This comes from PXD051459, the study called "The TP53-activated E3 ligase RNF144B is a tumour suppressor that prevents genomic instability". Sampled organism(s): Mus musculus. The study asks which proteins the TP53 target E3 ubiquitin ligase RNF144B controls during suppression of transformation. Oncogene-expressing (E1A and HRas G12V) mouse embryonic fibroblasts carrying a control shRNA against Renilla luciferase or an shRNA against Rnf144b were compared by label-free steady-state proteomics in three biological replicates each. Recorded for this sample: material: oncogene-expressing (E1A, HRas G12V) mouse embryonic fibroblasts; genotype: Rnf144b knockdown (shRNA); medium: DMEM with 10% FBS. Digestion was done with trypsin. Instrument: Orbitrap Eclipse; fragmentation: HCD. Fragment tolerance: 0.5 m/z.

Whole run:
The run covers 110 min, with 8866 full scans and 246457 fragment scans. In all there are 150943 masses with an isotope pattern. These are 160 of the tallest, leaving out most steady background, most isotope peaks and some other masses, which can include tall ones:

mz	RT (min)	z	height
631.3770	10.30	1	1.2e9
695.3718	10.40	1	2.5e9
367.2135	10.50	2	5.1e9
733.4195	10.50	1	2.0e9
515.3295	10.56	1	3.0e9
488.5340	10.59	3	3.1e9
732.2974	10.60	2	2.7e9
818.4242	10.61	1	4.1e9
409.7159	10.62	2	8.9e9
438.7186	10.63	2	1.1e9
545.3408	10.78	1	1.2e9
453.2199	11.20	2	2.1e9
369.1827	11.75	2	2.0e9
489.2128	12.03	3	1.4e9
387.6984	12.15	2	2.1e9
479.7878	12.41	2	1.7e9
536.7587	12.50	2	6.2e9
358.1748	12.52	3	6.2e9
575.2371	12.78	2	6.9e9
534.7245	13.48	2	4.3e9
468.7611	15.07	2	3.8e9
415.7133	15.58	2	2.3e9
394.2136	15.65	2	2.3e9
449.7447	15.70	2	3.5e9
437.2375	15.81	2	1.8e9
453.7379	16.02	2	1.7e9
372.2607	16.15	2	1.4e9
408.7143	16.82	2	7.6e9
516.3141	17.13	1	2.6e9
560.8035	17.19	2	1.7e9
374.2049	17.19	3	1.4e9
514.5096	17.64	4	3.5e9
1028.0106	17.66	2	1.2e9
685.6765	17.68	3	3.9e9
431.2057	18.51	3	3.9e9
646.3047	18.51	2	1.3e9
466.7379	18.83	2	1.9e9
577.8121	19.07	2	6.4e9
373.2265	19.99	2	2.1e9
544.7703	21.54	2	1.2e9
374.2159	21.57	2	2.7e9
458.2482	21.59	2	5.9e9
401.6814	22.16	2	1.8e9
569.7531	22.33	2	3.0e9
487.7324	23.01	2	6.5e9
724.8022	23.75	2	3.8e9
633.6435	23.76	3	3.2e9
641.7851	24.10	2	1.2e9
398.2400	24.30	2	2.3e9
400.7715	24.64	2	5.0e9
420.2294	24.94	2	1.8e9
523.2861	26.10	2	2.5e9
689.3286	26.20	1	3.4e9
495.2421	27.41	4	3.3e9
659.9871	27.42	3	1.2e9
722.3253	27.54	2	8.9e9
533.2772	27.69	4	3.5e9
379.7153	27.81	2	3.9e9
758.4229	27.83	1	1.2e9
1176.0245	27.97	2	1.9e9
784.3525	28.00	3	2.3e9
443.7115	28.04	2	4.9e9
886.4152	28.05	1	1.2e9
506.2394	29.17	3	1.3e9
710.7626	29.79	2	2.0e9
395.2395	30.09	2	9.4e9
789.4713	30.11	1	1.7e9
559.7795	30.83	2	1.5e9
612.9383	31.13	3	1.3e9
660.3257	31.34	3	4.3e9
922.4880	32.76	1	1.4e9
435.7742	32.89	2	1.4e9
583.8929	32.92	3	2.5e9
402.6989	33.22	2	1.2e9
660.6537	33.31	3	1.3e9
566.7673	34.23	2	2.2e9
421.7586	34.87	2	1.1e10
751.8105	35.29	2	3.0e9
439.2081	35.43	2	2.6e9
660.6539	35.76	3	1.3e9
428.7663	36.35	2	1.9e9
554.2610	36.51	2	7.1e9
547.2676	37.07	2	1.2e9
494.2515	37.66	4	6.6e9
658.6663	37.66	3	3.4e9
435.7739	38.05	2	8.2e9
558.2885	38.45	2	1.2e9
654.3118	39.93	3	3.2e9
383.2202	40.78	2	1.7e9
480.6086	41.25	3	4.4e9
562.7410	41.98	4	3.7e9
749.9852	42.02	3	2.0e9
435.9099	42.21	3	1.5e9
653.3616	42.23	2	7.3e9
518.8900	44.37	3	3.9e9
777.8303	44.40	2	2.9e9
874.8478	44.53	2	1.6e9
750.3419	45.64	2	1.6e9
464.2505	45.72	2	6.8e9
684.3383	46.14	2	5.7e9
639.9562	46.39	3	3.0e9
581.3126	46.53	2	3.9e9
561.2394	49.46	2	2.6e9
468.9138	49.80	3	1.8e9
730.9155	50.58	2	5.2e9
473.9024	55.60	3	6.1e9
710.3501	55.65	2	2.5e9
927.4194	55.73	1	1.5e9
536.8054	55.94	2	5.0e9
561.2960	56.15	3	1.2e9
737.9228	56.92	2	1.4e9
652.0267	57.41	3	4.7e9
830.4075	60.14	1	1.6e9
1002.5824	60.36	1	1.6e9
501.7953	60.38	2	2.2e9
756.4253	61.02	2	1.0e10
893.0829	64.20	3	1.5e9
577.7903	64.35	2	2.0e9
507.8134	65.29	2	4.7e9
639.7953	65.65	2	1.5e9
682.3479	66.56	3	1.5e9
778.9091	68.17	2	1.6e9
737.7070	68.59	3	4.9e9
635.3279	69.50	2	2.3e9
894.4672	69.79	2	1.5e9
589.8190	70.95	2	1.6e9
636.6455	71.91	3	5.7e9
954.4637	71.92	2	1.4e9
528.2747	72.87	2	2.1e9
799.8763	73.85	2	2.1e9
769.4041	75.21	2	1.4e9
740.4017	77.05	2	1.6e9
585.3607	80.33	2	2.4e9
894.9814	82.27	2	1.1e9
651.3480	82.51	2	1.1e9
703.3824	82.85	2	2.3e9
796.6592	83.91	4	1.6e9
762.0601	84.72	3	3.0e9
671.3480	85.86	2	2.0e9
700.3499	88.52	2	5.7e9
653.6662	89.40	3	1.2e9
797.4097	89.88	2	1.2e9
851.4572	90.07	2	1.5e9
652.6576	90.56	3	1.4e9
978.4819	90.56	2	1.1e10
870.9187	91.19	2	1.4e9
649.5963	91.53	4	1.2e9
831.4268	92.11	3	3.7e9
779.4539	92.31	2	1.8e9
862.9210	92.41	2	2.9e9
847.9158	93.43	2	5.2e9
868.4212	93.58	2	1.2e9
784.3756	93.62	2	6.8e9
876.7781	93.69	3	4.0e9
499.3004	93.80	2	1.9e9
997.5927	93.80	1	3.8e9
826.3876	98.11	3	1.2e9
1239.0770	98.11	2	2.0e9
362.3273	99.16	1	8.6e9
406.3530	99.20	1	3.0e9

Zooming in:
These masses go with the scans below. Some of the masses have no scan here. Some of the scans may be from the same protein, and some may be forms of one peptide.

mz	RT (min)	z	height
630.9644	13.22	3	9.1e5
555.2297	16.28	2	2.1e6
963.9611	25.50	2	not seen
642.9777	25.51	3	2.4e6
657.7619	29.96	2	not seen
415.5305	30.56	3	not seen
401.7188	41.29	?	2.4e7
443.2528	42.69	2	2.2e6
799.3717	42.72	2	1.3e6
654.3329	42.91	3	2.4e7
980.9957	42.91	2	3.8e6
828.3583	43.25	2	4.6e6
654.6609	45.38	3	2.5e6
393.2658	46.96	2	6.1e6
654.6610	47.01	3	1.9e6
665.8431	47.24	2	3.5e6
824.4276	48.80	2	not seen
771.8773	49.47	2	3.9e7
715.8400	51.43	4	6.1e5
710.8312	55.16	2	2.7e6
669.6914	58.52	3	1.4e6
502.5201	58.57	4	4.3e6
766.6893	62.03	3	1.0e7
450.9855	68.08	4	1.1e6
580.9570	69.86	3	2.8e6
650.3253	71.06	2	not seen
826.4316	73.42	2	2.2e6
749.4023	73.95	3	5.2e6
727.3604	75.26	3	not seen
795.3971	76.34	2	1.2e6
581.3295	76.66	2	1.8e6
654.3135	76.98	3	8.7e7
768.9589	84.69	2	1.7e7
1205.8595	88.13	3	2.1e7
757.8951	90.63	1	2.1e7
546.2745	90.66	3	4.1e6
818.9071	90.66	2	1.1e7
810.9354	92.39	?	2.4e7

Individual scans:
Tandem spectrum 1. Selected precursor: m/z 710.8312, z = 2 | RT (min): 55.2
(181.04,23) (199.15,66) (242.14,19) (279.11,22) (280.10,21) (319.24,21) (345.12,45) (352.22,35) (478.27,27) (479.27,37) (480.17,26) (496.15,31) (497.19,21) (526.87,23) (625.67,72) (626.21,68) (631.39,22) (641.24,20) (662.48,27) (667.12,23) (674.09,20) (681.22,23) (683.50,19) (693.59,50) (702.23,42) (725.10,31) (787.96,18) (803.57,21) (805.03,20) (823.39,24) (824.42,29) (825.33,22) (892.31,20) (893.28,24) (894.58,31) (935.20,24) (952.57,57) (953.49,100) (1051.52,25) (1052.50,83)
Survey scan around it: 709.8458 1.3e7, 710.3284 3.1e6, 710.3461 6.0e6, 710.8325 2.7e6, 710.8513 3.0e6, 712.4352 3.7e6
Shortlist: none found

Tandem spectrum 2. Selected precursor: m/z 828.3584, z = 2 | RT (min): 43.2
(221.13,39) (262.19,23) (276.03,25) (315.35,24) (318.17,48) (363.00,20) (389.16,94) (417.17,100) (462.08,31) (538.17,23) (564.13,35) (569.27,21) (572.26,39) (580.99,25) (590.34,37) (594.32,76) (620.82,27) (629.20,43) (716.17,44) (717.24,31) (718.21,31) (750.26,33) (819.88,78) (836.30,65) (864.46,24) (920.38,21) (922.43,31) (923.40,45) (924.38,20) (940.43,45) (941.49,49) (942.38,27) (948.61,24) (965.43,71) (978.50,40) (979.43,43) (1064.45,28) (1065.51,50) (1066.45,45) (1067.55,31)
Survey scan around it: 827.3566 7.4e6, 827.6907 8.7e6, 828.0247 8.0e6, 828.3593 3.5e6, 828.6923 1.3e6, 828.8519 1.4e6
Shortlist: none found

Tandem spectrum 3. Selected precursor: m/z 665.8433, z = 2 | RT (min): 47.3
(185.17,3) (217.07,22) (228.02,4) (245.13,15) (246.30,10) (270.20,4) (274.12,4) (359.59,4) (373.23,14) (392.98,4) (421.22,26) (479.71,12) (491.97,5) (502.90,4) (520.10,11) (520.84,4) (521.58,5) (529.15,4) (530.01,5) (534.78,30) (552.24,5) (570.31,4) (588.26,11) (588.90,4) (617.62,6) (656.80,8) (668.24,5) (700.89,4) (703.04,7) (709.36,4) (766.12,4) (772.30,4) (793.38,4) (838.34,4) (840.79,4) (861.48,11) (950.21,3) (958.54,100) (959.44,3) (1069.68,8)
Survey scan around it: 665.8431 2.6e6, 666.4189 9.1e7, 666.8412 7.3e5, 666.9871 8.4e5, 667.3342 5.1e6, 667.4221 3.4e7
Shortlist:
* MIQPSADGSLVGR | very likely
Source protein: Geminin (Gmnn, O88513)
Fragment ions:
588.26	y6
861.48	y9
958.54	y10
479.71	y10 2+
245.13	b2
373.23	b3
570.31	y6-H2O
534.78	y11-H2O 2+
217.07	a2
772.30	a8
656.80	prec-H2O 2+
959.44	y10 M+1

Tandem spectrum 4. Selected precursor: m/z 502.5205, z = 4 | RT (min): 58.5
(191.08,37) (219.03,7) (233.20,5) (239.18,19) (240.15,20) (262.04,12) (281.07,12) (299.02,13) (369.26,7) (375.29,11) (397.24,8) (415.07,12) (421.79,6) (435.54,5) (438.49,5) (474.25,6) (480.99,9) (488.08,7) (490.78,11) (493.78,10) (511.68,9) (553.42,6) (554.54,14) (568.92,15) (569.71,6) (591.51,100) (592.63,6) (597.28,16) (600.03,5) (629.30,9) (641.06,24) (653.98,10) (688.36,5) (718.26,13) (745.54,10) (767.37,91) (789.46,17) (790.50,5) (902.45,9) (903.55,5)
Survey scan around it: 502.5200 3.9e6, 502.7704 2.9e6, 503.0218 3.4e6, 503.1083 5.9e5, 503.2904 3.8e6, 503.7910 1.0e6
Shortlist:
* SMQKPEGLPHITDVVLDK | near certain
Source protein: Eukaryotic translation initiation factor 4 gamma 1 (Eif4g1, Q6NZJ6)
Fragment ions:
262.04	y2
375.29	y3
474.25	y4
688.36	y6
789.46	y7
902.45	y8
568.92	y10 2+
653.98	y12 2+
554.54	y15 3+
597.28	y16 3+
219.03	b2
553.42	b10 2+
191.08	a2
718.26	y13 2+ or b13 2+
767.37	b14 2+ or y14 2+
790.50	y7 M+1
903.55	y8 M+1

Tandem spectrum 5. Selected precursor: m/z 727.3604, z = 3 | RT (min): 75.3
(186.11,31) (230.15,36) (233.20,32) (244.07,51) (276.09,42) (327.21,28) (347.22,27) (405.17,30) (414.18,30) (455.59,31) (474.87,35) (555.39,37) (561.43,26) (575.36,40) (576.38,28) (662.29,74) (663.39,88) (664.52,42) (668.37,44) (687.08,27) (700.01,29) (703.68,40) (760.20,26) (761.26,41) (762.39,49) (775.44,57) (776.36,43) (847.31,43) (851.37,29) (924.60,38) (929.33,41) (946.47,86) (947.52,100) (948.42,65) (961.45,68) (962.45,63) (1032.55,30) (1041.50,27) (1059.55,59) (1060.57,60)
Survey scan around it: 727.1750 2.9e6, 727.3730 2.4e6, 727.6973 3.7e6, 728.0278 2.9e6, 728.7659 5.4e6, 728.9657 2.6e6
Shortlist:
* RAVQFGTGELC(+57.02)DAISAVEEK | near certain
Source protein: KIF-binding protein (Kifbp, Q6ZPU9)
Fragment ions:
276.09	y2
405.17	y3
575.36	y5
662.29	y6
775.44	y7
961.45	y9
561.43	y10 2+
761.26	y14 2+
327.21	b3
946.47	b9
1059.55	b10
703.68	b13 2+
760.20	b14 2+
1041.50	b10-H2O

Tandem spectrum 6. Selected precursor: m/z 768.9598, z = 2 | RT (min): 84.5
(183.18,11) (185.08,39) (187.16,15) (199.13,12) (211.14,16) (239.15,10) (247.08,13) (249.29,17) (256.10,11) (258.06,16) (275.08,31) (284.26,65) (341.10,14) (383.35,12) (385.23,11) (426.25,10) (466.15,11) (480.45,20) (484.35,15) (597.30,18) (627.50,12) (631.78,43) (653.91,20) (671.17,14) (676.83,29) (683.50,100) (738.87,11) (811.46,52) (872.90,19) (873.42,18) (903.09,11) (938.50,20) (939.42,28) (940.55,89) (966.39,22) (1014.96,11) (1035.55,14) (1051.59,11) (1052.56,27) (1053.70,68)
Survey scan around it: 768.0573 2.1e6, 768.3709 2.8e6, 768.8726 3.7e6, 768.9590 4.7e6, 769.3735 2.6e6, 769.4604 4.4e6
Shortlist:
* ALVVTLEQPANLLR | near certain
Source protein: Eukaryotic translation initiation factor 4 gamma 1 (Eif4g1, Q6NZJ6)
Fragment ions:
683.50	y6
811.46	y7
940.55	y8
1053.70	y9
627.50	y11 2+
676.83	y12 2+
185.08	b2
284.26	b3
383.35	b4
484.35	b5
597.30	b6
256.10	a3

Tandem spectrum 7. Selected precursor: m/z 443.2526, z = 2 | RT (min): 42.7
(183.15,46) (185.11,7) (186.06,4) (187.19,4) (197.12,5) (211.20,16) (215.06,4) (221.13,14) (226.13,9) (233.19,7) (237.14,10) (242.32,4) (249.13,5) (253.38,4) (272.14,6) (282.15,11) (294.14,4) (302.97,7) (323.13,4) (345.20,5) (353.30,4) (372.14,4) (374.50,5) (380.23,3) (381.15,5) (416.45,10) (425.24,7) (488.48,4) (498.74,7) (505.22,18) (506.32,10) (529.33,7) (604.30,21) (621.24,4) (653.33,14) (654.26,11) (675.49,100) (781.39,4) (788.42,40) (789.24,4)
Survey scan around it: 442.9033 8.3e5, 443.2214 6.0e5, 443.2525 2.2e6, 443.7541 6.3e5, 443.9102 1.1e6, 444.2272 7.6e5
Shortlist:
* PLAVC(+57.02)LGR | near certain
Source protein: Threonylcarbamoyl-AMP synthase (Yrdc, Q3U5F4)
Fragment ions:
345.20	y3
505.22	y4
604.30	y5
675.49	y6
788.42	y7
211.20	b2
282.15	b3
381.15	b4
215.06	y2-NH3
183.15	a2
789.24	y7 M+1

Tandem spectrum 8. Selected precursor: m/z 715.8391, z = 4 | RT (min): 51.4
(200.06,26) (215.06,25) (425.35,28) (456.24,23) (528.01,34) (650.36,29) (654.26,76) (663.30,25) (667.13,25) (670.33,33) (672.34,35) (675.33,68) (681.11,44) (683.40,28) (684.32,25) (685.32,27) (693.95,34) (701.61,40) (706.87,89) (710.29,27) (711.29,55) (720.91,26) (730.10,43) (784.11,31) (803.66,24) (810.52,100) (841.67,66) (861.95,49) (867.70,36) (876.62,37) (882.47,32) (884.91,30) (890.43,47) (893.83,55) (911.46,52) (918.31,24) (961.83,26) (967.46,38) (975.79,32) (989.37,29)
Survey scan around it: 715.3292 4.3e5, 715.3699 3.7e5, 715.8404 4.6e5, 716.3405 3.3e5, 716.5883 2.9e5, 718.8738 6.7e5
Shortlist:
* YPC(+57.02)ATSDTANPHSPLSSYTGVTQHLR | very likely
Source protein: Rho guanine nucleotide exchange factor 5 (Arhgef5, E9Q7D5)
Fragment ions:
425.35	y3
654.26	y5
810.52	y7
911.46	y8
456.24	y8 2+
730.10	y13 2+
890.43	y16 2+
867.70	y24 3+
967.46	b9
701.61	b13 2+
893.83	b17 2+
975.79	b18 2+
720.91	y13-H2O 2+

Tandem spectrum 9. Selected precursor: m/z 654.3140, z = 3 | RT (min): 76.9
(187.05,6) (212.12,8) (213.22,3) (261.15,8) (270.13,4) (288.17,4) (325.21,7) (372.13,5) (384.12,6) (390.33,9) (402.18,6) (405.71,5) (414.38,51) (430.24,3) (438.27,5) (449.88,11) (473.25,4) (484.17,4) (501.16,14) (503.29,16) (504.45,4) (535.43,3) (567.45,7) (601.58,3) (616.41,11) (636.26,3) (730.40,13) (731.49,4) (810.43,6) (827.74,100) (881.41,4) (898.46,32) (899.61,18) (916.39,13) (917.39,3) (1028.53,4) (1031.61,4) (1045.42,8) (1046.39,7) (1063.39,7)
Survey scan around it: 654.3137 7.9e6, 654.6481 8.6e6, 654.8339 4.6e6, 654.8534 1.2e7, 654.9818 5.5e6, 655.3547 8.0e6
Shortlist:
* DATNVGDEGGFAPNILENK | near certain
Source protein: Alpha-enolase (Eno1, P17182)
Fragment ions:
261.15	y2
390.33	y3
503.29	y4
616.41	y5
730.40	y6
414.38	y7 2+
898.46	y8
187.05	b2
288.17	b3
402.18	b4
501.16	b5
430.24	b9 2+
916.39	b10
1063.39	b11
372.13	y3-H2O
810.43	y7-NH3
881.41	y8-NH3
1028.53	y9-NH3
270.13	b3-H2O
384.12	b4-H2O
484.17	b5-NH3
473.25	a5
449.88	y8 2+ or b10-H2O 2+
1045.42	b11-H2O or y9
504.45	y4 M+1
731.49	y6 M+1
899.61	y8 M+1
917.39	b10 M+1

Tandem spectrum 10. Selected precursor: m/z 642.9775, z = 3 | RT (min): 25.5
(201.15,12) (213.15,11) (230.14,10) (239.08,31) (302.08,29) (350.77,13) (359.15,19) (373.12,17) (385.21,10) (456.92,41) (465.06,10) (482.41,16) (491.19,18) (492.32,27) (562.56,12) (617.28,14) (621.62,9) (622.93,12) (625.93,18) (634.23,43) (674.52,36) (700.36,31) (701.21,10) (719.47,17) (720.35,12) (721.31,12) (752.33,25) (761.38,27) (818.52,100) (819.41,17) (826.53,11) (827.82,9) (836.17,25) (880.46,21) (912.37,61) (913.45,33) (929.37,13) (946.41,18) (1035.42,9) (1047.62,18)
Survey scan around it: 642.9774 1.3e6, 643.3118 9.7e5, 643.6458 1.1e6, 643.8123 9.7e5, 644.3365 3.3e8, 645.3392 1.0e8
Shortlist:
* THPGETEQTQGSGSELLR | near certain
Source protein: Rho guanine nucleotide exchange factor 5 (Arhgef5, E9Q7D5)
Fragment ions:
201.15	y3 2+
617.28	y5
674.52	y6
761.38	y7
818.52	y8
946.41	y9
1047.62	y10
239.08	b2
752.33	b7
880.46	b8
491.19	b9 2+
482.41	b9-H2O 2+
819.41	y8 M+1

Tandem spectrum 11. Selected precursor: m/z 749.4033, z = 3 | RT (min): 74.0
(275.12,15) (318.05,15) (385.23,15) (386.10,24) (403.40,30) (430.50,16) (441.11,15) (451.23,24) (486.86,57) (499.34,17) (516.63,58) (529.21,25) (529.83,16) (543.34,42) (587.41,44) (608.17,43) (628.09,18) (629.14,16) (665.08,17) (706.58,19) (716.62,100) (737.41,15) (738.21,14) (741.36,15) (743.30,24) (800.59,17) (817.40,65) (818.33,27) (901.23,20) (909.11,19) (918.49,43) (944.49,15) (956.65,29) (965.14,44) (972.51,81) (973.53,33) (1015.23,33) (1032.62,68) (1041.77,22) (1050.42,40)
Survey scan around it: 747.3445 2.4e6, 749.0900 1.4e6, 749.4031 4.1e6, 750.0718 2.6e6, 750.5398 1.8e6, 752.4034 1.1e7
Shortlist:
* FGIIRPGC(+57.02)ALENTTSILQQK | near certain
Source protein: Threonylcarbamoyl-AMP synthase (Yrdc, Q3U5F4)
Fragment ions:
275.12	y2
403.40	y3
716.62	y6
817.40	y7
918.49	y8
1032.62	y9
965.14	y17 2+
318.05	b3
587.41	b5
741.36	b7
451.23	b8 2+
972.51	b9
486.86	b9 2+
543.34	b10 2+
608.17	b11 2+
665.08	b12 2+
385.23	y3-H2O
499.34	y4-NH3
706.58	b13-H2O 2+
944.49	a9
800.59	b15-H2O 2+ or y7-NH3
1050.42	y19 2+ or b19 2+
818.33	y7 M+1
973.53	b9 M+1

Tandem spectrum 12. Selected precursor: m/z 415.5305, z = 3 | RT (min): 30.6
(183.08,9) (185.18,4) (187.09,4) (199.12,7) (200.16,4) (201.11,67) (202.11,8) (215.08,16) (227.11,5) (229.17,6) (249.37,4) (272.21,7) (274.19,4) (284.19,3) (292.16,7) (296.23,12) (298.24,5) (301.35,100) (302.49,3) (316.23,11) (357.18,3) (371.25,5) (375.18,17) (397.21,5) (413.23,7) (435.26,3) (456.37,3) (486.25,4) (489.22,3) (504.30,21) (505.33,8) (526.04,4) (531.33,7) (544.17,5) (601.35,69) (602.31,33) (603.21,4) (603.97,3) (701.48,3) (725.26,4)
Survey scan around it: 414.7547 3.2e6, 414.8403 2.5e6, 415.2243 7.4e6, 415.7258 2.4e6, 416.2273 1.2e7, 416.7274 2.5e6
Shortlist:
* HC(+57.02)N(+0.98)MVLENVK | very likely
Source protein: Small nuclear ribonucleoprotein Sm D2 (Snrpd2, P62317)
Fragment ions:
489.22	y4
301.35	y5 2+
701.48	y6
298.24	b2
413.23	b3
544.17	b4
229.17	y2-NH3

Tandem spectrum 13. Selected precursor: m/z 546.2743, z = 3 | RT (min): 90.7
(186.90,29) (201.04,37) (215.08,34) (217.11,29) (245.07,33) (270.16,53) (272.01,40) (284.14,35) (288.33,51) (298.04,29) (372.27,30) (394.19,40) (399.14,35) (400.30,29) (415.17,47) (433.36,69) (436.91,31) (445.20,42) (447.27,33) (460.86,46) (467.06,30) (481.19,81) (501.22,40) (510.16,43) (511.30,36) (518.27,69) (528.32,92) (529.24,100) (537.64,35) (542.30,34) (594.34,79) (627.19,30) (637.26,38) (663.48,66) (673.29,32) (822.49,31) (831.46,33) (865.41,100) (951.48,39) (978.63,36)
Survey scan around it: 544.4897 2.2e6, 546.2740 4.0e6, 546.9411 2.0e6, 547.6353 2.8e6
Shortlist:
* EEISTLVGDVLSSC(+57.02)K | very likely
Source protein: tRNA (guanine(6)-N(2))-methyltransferase THUMP3 (Thumpd3, P97770)
Fragment ions:
394.19	y3
481.19	y4
594.34	y5
298.04	y5 2+
865.41	y8
433.36	y8 2+
372.27	b3
186.90	b3 2+
673.29	b6
415.17	b8 2+

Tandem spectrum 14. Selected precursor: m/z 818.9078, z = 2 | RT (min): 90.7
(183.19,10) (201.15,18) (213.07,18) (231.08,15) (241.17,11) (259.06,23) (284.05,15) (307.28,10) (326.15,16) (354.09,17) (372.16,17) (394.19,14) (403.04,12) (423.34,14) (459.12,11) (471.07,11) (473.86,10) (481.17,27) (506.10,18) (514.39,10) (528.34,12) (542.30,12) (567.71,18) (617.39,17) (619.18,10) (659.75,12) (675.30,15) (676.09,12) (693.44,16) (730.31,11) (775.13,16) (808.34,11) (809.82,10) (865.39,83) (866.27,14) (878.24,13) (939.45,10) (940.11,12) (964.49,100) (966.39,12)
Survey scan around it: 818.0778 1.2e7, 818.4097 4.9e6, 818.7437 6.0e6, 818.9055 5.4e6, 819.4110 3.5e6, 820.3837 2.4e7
The same neutral mass as scan 13, at another charge and at about the same time. Shared peaks include that scan's b3, y3, y4 and y8.
Shortlist:
* EEISTLVGDVLSSC(+57.02)K | near certain
Source protein: tRNA (guanine(6)-N(2))-methyltransferase THUMP3 (Thumpd3, P97770)
Fragment ions:
307.28	y2
394.19	y3
481.17	y4
693.44	y6
808.34	y7
865.39	y8
964.49	y9
259.06	b2
372.16	b3
459.12	b4
675.30	y6-H2O
354.09	b3-H2O
542.30	b5-H2O
231.08	a2
809.82	prec-H2O 2+
866.27	y8 M+1

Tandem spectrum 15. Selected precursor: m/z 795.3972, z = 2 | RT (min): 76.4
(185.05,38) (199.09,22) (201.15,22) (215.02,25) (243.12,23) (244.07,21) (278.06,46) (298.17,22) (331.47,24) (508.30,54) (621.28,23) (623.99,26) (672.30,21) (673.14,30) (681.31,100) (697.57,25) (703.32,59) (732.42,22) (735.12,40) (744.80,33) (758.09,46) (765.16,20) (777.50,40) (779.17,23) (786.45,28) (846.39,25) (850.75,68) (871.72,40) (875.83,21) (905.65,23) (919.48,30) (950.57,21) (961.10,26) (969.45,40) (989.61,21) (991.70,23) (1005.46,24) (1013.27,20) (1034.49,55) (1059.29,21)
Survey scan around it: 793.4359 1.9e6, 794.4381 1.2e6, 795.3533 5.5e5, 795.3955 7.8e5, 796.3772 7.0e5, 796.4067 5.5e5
Shortlist:
* AIIEEYLHLN(+0.98)DMK | likely
Source protein: Eukaryotic translation initiation factor 4 gamma 1 (Eif4g1, Q6NZJ6), if the peptide is right
Fragment ions:
278.06	y2
508.30	y4
621.28	y5
1034.49	y8
703.32	y11 2+
185.05	b2
298.17	b3
969.45	b8
786.45	prec-H2O 2+

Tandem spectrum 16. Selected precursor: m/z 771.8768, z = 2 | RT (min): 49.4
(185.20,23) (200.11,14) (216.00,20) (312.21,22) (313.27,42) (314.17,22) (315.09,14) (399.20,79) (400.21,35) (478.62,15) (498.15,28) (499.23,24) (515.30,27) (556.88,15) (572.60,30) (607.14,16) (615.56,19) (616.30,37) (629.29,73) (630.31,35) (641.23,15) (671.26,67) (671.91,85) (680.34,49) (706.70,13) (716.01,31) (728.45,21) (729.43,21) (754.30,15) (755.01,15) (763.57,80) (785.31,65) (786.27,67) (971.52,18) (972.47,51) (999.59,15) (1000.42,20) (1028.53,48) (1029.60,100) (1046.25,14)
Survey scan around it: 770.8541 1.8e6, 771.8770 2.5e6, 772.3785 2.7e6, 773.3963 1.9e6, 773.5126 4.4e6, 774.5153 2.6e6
Shortlist:
* LAQSN(+0.98)GWGVMVSHR | very likely
Source protein: Alpha-enolase (Eno1, P17182) (or a close relative)
Fragment ions:
312.21	y2
399.20	y3
629.29	y5
728.45	y6
785.31	y7
971.52	y8
1028.53	y9
572.60	y10 2+
185.20	b2
313.27	b3
515.30	b5
498.15	b5-NH3 or y4
630.31	y5 M+1

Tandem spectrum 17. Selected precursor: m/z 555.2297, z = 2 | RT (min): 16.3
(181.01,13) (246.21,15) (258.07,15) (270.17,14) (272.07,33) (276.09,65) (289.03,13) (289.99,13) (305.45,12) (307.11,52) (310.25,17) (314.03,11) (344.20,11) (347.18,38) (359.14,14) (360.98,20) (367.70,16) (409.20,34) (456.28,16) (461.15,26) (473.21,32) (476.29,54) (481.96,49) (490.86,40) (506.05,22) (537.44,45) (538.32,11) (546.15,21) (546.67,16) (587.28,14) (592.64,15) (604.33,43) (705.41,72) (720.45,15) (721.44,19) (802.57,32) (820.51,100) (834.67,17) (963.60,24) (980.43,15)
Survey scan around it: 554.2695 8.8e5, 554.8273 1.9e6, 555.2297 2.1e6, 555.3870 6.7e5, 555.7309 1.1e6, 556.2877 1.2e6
Shortlist:
* (+42.01)-SC(+57.02)DTQEATR | near certain
Source protein: tRNA (guanine(6)-N(2))-methyltransferase THUMP3 (Thumpd3, P97770)
Fragment ions:
276.09	y2
347.18	y3
476.29	y4
604.33	y5
705.41	y6
820.51	y7
980.43	y8
490.86	y8 2+
289.99	b2
506.05	b4
587.28	y5-NH3
272.07	b2-H2O
546.15	prec-H2O 2+

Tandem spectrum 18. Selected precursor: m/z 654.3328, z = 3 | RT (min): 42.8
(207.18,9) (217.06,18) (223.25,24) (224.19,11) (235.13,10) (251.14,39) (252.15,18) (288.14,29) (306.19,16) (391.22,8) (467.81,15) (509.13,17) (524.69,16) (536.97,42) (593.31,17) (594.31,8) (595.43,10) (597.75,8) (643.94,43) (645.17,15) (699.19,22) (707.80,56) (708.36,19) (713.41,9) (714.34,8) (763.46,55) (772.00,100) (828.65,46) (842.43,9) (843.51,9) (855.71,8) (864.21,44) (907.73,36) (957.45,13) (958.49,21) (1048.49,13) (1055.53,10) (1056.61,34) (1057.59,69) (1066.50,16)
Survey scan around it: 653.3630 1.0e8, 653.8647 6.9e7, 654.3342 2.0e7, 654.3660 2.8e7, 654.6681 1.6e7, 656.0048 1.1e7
Shortlist:
* FSALQQTLPAENTDNRR | near certain
Source protein: Eukaryotic translation initiation factor 4 gamma 1 (Eif4g1, Q6NZJ6)
Fragment ions:
223.25	y3 2+
536.97	y9 2+
593.31	y10 2+
643.94	y11 2+
707.80	y12 2+
772.00	y13 2+
828.65	y14 2+
864.21	y15 2+
907.73	y16 2+
235.13	b2
306.19	b3
1057.59	b10
957.45	y8-H2O
1055.53	y9-NH3
855.71	y15-NH3 2+
217.06	b2-H2O
288.14	b3-H2O
207.18	a2
391.22	a4

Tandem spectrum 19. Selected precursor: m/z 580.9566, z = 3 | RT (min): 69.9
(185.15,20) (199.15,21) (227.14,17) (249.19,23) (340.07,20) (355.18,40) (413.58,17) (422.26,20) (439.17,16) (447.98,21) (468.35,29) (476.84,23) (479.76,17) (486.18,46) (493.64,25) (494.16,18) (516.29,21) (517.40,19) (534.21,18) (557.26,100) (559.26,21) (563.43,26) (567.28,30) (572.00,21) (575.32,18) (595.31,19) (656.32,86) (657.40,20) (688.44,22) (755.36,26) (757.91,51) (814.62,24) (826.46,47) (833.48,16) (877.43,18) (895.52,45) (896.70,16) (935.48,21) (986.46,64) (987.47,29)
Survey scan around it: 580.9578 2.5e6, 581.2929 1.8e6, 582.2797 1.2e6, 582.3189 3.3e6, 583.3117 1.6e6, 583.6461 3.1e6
Shortlist:
* YLLHGLEC(+57.02)VVAMHQA | very likely
Source protein: Eukaryotic translation initiation factor 5 (Eif5, P59325)
Fragment ions:
355.18	y3
486.18	y4
557.26	y5
656.32	y6
755.36	y7
413.58	b7 2+
986.46	b8
493.64	b8 2+
249.19	a2
826.46	b7 or b14 2+
575.32	prec-H2O 3+
657.40	y6 M+1
987.47	b8 M+1

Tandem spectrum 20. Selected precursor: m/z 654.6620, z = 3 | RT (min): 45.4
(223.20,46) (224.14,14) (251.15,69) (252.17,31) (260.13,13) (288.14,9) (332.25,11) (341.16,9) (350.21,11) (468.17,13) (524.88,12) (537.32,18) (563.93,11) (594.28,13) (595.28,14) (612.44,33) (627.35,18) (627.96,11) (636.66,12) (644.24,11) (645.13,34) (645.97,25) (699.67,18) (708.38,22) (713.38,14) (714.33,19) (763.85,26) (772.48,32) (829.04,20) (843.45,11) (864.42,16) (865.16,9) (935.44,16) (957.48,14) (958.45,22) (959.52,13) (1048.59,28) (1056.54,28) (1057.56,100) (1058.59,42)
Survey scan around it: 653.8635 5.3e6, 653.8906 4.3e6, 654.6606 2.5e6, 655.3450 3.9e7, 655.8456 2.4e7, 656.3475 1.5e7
Shortlist:
* FSALQQTLPAEN(+0.98)TDNRR | toss-up
* FSALQQTLPAENTDN(+0.98)RR | toss-up
Source protein: Eukaryotic translation initiation factor 4 gamma 1 (Eif4g1, Q6NZJ6)
Fragment ions, taking the likeliest candidate:
223.20	y3 2+
537.32	y9 2+
708.38	y12 2+
772.48	y13 2+
829.04	y14 2+
864.42	y15 2+
1057.56	b10
288.14	b3-H2O
594.28	y10 2+ or b11 2+
644.24	y11 2+ or y5-NH3
1058.59	b10 M+1

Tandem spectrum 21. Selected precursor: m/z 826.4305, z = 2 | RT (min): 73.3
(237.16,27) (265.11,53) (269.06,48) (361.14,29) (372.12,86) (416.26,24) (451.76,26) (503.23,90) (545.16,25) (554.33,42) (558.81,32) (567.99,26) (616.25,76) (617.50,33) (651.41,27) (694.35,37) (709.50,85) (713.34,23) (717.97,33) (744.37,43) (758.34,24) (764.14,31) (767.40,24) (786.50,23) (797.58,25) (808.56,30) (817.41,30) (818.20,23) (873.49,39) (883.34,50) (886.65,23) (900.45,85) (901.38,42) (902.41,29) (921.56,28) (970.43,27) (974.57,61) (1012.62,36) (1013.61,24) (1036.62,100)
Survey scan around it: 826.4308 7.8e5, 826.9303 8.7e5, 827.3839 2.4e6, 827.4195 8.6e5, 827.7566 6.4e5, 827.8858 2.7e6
Shortlist:
* YAHMIN(+0.98)GFTALALTK | likely
Source protein: Adenylosuccinate synthetase isozyme 2 (Adss2, P46664), if the peptide is right
Fragment ions:
361.14	y3
921.56	y9
1036.62	y10
709.50	y13 2+
372.12	b3
503.23	b4
616.25	b5
554.33	b10 2+
713.34	b6-H2O
817.41	prec-H2O 2+

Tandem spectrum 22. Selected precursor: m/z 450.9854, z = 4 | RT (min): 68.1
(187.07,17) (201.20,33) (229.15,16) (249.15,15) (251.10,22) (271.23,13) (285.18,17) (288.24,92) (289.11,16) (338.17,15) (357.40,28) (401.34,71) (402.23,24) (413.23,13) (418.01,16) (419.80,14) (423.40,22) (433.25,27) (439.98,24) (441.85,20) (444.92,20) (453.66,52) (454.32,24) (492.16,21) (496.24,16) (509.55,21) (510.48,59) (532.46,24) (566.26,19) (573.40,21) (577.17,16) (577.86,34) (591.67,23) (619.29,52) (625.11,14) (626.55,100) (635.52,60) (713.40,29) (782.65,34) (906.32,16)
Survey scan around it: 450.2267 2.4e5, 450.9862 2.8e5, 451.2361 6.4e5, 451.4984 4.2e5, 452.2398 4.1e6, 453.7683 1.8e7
Shortlist:
* AGFHLNEHLYSMIIR | near certain
Source protein: Calpain small subunit 1 (Capns1, O88456)
Fragment ions:
288.24	y2
401.34	y3
201.20	y3 2+
532.46	y4
619.29	y5
782.65	y6
509.55	y12 3+
413.23	b4
906.32	b8
453.66	b8 2+
510.48	b9 2+
635.52	b11 2+
271.23	y2-NH3
444.92	b8-H2O 2+
626.55	b11-H2O 2+
402.23	y3 M+1

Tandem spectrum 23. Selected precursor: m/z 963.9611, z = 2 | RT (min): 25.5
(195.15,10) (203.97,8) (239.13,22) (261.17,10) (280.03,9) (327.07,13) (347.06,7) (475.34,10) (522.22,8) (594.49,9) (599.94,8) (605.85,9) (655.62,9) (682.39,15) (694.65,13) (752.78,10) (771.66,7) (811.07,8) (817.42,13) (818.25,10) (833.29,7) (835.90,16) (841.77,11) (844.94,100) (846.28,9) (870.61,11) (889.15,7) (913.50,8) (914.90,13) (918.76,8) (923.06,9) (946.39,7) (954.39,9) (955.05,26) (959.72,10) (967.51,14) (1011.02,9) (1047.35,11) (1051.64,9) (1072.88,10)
The same neutral mass as scan 10, at another charge and at about the same time. Recurring here: that scan's b2, y9 and y10.
Shortlist:
* THPGETEQTQGSGSELLR | very likely
Source protein: Rho guanine nucleotide exchange factor 5 (Arhgef5, E9Q7D5)
Fragment ions:
946.39	y9
1047.35	y10
844.94	y16 2+
913.50	y17 2+
239.13	b2
522.22	b5
955.05	prec-H2O 2+

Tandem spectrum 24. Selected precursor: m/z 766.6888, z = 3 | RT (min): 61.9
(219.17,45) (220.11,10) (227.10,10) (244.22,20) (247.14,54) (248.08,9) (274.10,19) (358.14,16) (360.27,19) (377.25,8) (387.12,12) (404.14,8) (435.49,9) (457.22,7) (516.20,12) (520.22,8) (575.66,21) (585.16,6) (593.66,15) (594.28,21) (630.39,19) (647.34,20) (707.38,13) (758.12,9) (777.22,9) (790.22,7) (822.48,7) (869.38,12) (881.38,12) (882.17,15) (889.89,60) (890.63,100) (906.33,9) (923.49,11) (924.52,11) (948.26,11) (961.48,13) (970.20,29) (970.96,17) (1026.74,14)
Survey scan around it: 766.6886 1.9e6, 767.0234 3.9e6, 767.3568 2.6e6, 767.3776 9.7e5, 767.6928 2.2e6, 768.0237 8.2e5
Shortlist:
* FVLC(+57.02)PEC(+57.02)ENPETDLHVNPK | near certain
Source protein: Eukaryotic translation initiation factor 5 (Eif5, P59325)
Fragment ions:
244.22	y2
358.14	y3
457.22	y4
594.28	y5
707.38	y6
822.48	y7
923.49	y8
777.22	y13 2+
889.89	y15 2+
593.66	y15 3+
970.20	y16 2+
1026.74	y17 2+
247.14	b2
360.27	b3
520.22	b4
906.33	b7
227.10	y2-NH3
219.17	a2
575.66	y10 2+ or b9 2+

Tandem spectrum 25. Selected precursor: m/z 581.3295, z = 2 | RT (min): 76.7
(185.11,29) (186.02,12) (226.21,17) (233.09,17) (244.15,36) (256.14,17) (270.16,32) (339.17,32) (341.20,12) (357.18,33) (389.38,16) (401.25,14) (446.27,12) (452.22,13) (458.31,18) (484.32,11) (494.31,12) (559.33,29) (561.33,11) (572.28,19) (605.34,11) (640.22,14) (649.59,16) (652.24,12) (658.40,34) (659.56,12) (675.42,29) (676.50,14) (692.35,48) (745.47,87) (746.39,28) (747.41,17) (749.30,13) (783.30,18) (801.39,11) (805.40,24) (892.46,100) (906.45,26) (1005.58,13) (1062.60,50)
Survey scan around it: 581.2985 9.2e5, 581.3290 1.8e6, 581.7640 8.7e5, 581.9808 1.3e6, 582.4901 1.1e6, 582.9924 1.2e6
Shortlist:
* VGLFSVSDLPK | near certain
Source protein: Acidic leucine-rich nuclear phosphoprotein 32 family member B (Anp32b, Q9EST5)
Fragment ions:
244.15	y2
357.18	y3
559.33	y5
658.40	y6
745.47	y7
892.46	y8
1005.58	y9
1062.60	y10
270.16	b3
805.40	b8
226.21	y2-H2O
339.17	y3-H2O
494.31	y9-H2O 2+
572.28	prec-H2O 2+
659.56	y6 M+1
746.39	y7 M+1

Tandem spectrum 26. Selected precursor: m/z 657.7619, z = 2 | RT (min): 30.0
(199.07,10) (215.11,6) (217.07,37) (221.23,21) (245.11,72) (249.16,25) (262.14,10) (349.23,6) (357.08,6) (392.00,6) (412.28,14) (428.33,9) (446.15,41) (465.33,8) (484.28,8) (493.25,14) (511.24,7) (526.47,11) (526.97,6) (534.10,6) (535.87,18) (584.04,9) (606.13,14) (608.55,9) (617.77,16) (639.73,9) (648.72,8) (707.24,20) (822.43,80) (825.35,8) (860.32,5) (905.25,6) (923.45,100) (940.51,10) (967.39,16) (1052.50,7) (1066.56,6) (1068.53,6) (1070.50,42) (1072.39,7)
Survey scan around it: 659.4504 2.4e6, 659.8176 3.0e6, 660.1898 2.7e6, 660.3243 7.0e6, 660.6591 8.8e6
Shortlist:
* DEFTN(+0.98)TC(+57.02)PSDK | near certain
Source protein: Chloride intracellular channel protein 4 (Clic4, Q9QYB1)
Fragment ions:
262.14	y2
349.23	y3
446.15	y4
606.13	y5
707.24	y6
822.43	y7
923.45	y8
1070.50	y9
535.87	y9 2+
245.11	b2
392.00	b3
493.25	b4
428.33	y4-H2O
905.25	y8-H2O
1052.50	y9-H2O
526.97	y9-H2O 2+
217.07	a2
465.33	a4
648.72	prec-H2O 2+

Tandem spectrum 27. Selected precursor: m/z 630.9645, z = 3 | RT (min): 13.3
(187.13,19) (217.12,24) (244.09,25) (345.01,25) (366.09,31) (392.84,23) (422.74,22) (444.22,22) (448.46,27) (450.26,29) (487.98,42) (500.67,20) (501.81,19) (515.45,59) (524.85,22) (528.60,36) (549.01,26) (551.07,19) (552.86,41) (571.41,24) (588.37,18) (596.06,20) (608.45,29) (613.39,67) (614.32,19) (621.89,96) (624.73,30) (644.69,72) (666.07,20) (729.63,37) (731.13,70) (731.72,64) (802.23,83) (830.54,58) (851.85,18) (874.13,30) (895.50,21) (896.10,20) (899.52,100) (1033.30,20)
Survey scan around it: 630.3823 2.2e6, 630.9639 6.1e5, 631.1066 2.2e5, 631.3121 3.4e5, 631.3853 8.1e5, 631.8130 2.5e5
Shortlist:
* GSSGGSGAKPSDTASEATRPA | near certain
Source protein: Eukaryotic translation initiation factor 4 gamma 1 (Eif4g1, Q6NZJ6)
Fragment ions:
187.13	y2
444.22	y4
515.45	y5
644.69	y6
731.72	y7
666.07	y13 2+
802.23	y17 2+
830.54	y18 2+
874.13	y19 2+
624.73	b15 2+

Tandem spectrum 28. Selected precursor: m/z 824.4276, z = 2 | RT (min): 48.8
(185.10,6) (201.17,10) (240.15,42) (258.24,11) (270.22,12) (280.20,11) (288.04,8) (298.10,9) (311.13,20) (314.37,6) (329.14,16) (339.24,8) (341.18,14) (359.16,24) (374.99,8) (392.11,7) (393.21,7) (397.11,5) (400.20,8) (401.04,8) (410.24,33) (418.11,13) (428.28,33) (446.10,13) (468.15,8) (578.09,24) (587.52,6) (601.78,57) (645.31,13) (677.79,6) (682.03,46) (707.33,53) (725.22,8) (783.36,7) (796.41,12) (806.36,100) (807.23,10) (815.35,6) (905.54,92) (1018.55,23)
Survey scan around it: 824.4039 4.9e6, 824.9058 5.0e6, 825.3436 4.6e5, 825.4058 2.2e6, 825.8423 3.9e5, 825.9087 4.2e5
Shortlist:
* EGVPGAAGAHVDGELLR | very likely
Source protein: GRIP1-associated protein 1 (Gripap1, Q8VD04)
Fragment ions:
288.04	y2
587.52	y5
682.03	y14 2+
270.22	y2-H2O
783.36	y7-H2O
258.24	a3
815.35	prec-H2O 2+

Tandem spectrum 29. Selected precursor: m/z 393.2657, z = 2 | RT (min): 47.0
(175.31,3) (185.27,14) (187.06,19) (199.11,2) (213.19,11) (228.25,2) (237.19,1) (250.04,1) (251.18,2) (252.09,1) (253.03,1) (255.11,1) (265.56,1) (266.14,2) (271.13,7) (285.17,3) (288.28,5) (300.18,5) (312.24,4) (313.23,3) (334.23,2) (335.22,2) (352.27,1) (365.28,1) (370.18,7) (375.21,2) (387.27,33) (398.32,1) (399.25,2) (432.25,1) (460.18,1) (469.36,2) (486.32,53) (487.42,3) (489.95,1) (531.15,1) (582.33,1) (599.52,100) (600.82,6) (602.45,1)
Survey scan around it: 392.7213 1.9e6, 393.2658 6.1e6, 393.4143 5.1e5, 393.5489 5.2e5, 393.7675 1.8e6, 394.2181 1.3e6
Shortlist:
* SVIVVLR | near certain
Source protein: Small nuclear ribonucleoprotein Sm D2 (Snrpd2, P62317)
Fragment ions:
175.31	y1
288.28	y2
387.27	y3
486.32	y4
599.52	y5
187.06	b2
300.18	b3
271.13	y2-NH3
370.18	y3-NH3
185.27	y3-H2O 2+
487.42	y4 M+1

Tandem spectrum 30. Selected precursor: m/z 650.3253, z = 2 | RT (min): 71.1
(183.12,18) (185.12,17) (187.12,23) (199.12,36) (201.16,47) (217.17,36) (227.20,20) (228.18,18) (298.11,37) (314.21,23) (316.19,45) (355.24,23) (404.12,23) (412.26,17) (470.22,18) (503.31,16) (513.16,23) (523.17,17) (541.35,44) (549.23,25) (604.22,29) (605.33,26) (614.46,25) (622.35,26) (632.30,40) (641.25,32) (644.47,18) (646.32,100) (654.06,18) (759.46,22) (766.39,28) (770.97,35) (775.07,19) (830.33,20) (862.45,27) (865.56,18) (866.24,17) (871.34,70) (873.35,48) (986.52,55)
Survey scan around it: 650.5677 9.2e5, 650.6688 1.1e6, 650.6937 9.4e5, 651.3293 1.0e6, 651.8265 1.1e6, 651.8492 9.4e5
Shortlist:
* ESVLPGAPGSGLES | toss-up
Source protein: Fructose-2,6-bisphosphatase TIGAR (Tigar, Q8BZA9), if the peptide is right
Fragment ions:
549.23	y6
646.32	y7
871.34	y10
217.17	b2
316.19	b3
199.12	b2-H2O
298.11	b3-H2O
412.26	b4-NH3
641.25	prec-H2O 2+

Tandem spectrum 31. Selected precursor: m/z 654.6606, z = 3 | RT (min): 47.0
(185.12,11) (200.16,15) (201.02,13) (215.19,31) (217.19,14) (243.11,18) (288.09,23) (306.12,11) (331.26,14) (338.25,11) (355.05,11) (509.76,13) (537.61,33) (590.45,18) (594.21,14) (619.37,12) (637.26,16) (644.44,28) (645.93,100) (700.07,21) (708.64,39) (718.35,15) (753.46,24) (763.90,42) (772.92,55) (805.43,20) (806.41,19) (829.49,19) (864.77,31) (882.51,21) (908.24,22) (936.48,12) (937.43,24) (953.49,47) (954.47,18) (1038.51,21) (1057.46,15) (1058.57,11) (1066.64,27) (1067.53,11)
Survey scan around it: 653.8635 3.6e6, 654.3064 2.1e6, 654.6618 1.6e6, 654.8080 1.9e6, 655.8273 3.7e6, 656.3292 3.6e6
Relative to scan 18, this peptide measures about 0.98 Da heavier. Shared peaks include that scan's b3, b10 and y11 2+.
Shortlist:
* FSALQQTLPAENTDN(+0.98)RR | likely
* FSALQQTLPAEN(+0.98)TDNRR | long shot
Source protein: Eukaryotic translation initiation factor 4 gamma 1 (Eif4g1, Q6NZJ6)
Fragment ions, taking the likeliest candidate:
331.26	y2
537.61	y9 2+
644.44	y11 2+
708.64	y12 2+
864.77	y15 2+
908.24	y16 2+
306.12	b3
1057.46	b10
217.19	b2-H2O
288.09	b3-H2O
594.21	b11 2+ or y10 2+
1058.57	b10 M+1

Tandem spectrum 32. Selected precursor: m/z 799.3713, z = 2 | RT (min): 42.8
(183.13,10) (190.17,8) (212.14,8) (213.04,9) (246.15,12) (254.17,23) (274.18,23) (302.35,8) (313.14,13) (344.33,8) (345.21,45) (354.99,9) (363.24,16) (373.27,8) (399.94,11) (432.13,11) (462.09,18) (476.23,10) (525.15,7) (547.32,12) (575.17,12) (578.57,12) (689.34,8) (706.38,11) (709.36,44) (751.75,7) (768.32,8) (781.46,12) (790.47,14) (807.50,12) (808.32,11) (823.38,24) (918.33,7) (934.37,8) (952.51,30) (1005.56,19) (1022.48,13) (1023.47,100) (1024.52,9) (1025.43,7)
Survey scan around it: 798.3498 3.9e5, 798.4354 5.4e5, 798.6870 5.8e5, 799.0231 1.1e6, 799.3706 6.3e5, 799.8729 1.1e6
Shortlist:
* LC(+57.02)AMVAENPSYNTK | near certain
Source protein: DNA ligase 3 (Lig3, P97386)
Fragment ions:
525.15	y4
709.36	y6
823.38	y7
952.51	y8
1023.47	y9
274.18	b2
345.21	b3
476.23	b4
575.17	b5
934.37	y8-H2O
1005.56	y9-H2O
246.15	a2
547.32	a5
790.47	prec-H2O 2+
1024.52	y9 M+1

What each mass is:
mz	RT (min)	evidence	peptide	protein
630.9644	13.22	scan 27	GSSGGSGAKPSDTASEATRPA	Eif4g1
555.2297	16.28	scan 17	(+42.01)-SC(+57.02)DTQEATR	Thumpd3
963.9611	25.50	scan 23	THPGETEQTQGSGSELLR	Arhgef5
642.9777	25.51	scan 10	THPGETEQTQGSGSELLR	Arhgef5
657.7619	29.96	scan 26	DEFTN(+0.98)TC(+57.02)PSDK	Clic4
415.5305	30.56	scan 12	HC(+57.02)N(+0.98)MVLENVK	Snrpd2
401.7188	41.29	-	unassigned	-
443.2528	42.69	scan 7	PLAVC(+57.02)LGR	Yrdc
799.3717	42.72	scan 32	LC(+57.02)AMVAENPSYNTK	Lig3
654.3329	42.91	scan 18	FSALQQTLPAENTDNRR	Eif4g1
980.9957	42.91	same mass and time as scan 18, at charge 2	FSALQQTLPAENTDNRR	Eif4g1
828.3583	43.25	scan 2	unassigned	-
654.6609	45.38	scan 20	FSALQQTLPAEN(+0.98)TDNRR (site uncertain)	Eif4g1
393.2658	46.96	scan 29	SVIVVLR	Snrpd2
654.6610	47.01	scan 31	FSALQQTLPAENTDN(+0.98)RR (site uncertain)	Eif4g1
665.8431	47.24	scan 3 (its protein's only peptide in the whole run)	MIQPSADGSLVGR	Gmnn (rests on one peptide)
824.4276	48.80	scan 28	EGVPGAAGAHVDGELLR	Gripap1
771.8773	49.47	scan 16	LAQSN(+0.98)GWGVMVSHR	Eno1 (or a close relative)
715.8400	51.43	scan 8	YPC(+57.02)ATSDTANPHSPLSSYTGVTQHLR	Arhgef5
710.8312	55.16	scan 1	unassigned	-
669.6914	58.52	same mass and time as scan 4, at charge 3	SMQKPEGLPHITDVVLDK	Eif4g1
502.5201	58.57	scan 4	SMQKPEGLPHITDVVLDK	Eif4g1
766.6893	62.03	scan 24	FVLC(+57.02)PEC(+57.02)ENPETDLHVNPK	Eif5
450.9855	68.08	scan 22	AGFHLNEHLYSMIIR	Capns1
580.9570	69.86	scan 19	YLLHGLEC(+57.02)VVAMHQA	Eif5
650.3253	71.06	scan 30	ESVLPGAPGSGLES (uncertain)	Tigar, if the peptide is right
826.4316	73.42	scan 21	YAHMIN(+0.98)GFTALALTK (uncertain)	Adss2, if the peptide is right
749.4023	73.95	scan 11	FGIIRPGC(+57.02)ALENTTSILQQK	Yrdc
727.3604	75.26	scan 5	RAVQFGTGELC(+57.02)DAISAVEEK	Kifbp
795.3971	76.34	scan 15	AIIEEYLHLN(+0.98)DMK (uncertain)	Eif4g1, if the peptide is right
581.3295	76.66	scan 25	VGLFSVSDLPK	Anp32b
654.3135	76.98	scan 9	DATNVGDEGGFAPNILENK	Eno1
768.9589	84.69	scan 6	ALVVTLEQPANLLR	Eif4g1
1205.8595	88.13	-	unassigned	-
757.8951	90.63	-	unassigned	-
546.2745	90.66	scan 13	EEISTLVGDVLSSC(+57.02)K	Thumpd3
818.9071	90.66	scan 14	EEISTLVGDVLSSC(+57.02)K	Thumpd3
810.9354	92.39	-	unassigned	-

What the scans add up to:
- Scans 4, 6, 18, 20, 27 and 31: 4 peptides of Eukaryotic translation initiation factor 4 gamma 1 (Eif4g1, Q6NZJ6). These scans cover residues 630-647, 1100-1120, 1125-1141 and 1530-1543 of its 1600 residues. Scan 15 may belong here too.
- Scans 7 and 11: 2 peptides of Threonylcarbamoyl-AMP synthase (Yrdc, Q3U5F4). These scans cover residues 118-125 and 250-269 of its 280 residues.
- Scans 8, 10 and 23: 2 peptides of Rho guanine nucleotide exchange factor 5 (Arhgef5, E9Q7D5). These scans cover residues 184-201 and 565-590 of its 1581 residues.
- Scans 9 and 16: 2 peptides of Alpha-enolase (Eno1, P17182). These scans cover residues 203-221 and 359-372 of its 434 residues. 1 of the peptides could also come from a close relative.
- Scans 12 and 29: 2 peptides of Small nuclear ribonucleoprotein Sm D2 (Snrpd2, P62317). These scans cover residues 62-71 and 105-111 of its 118 residues.
- Scans 13, 14 and 17: 2 peptides of tRNA (guanine(6)-N(2))-methyltransferase THUMP3 (Thumpd3, P97770). These scans cover residues 2-10 and 197-211 of its 505 residues.
- Scans 19 and 24: 2 peptides of Eukaryotic translation initiation factor 5 (Eif5, P59325). These scans cover residues 96-114 and 311-325 of its 429 residues.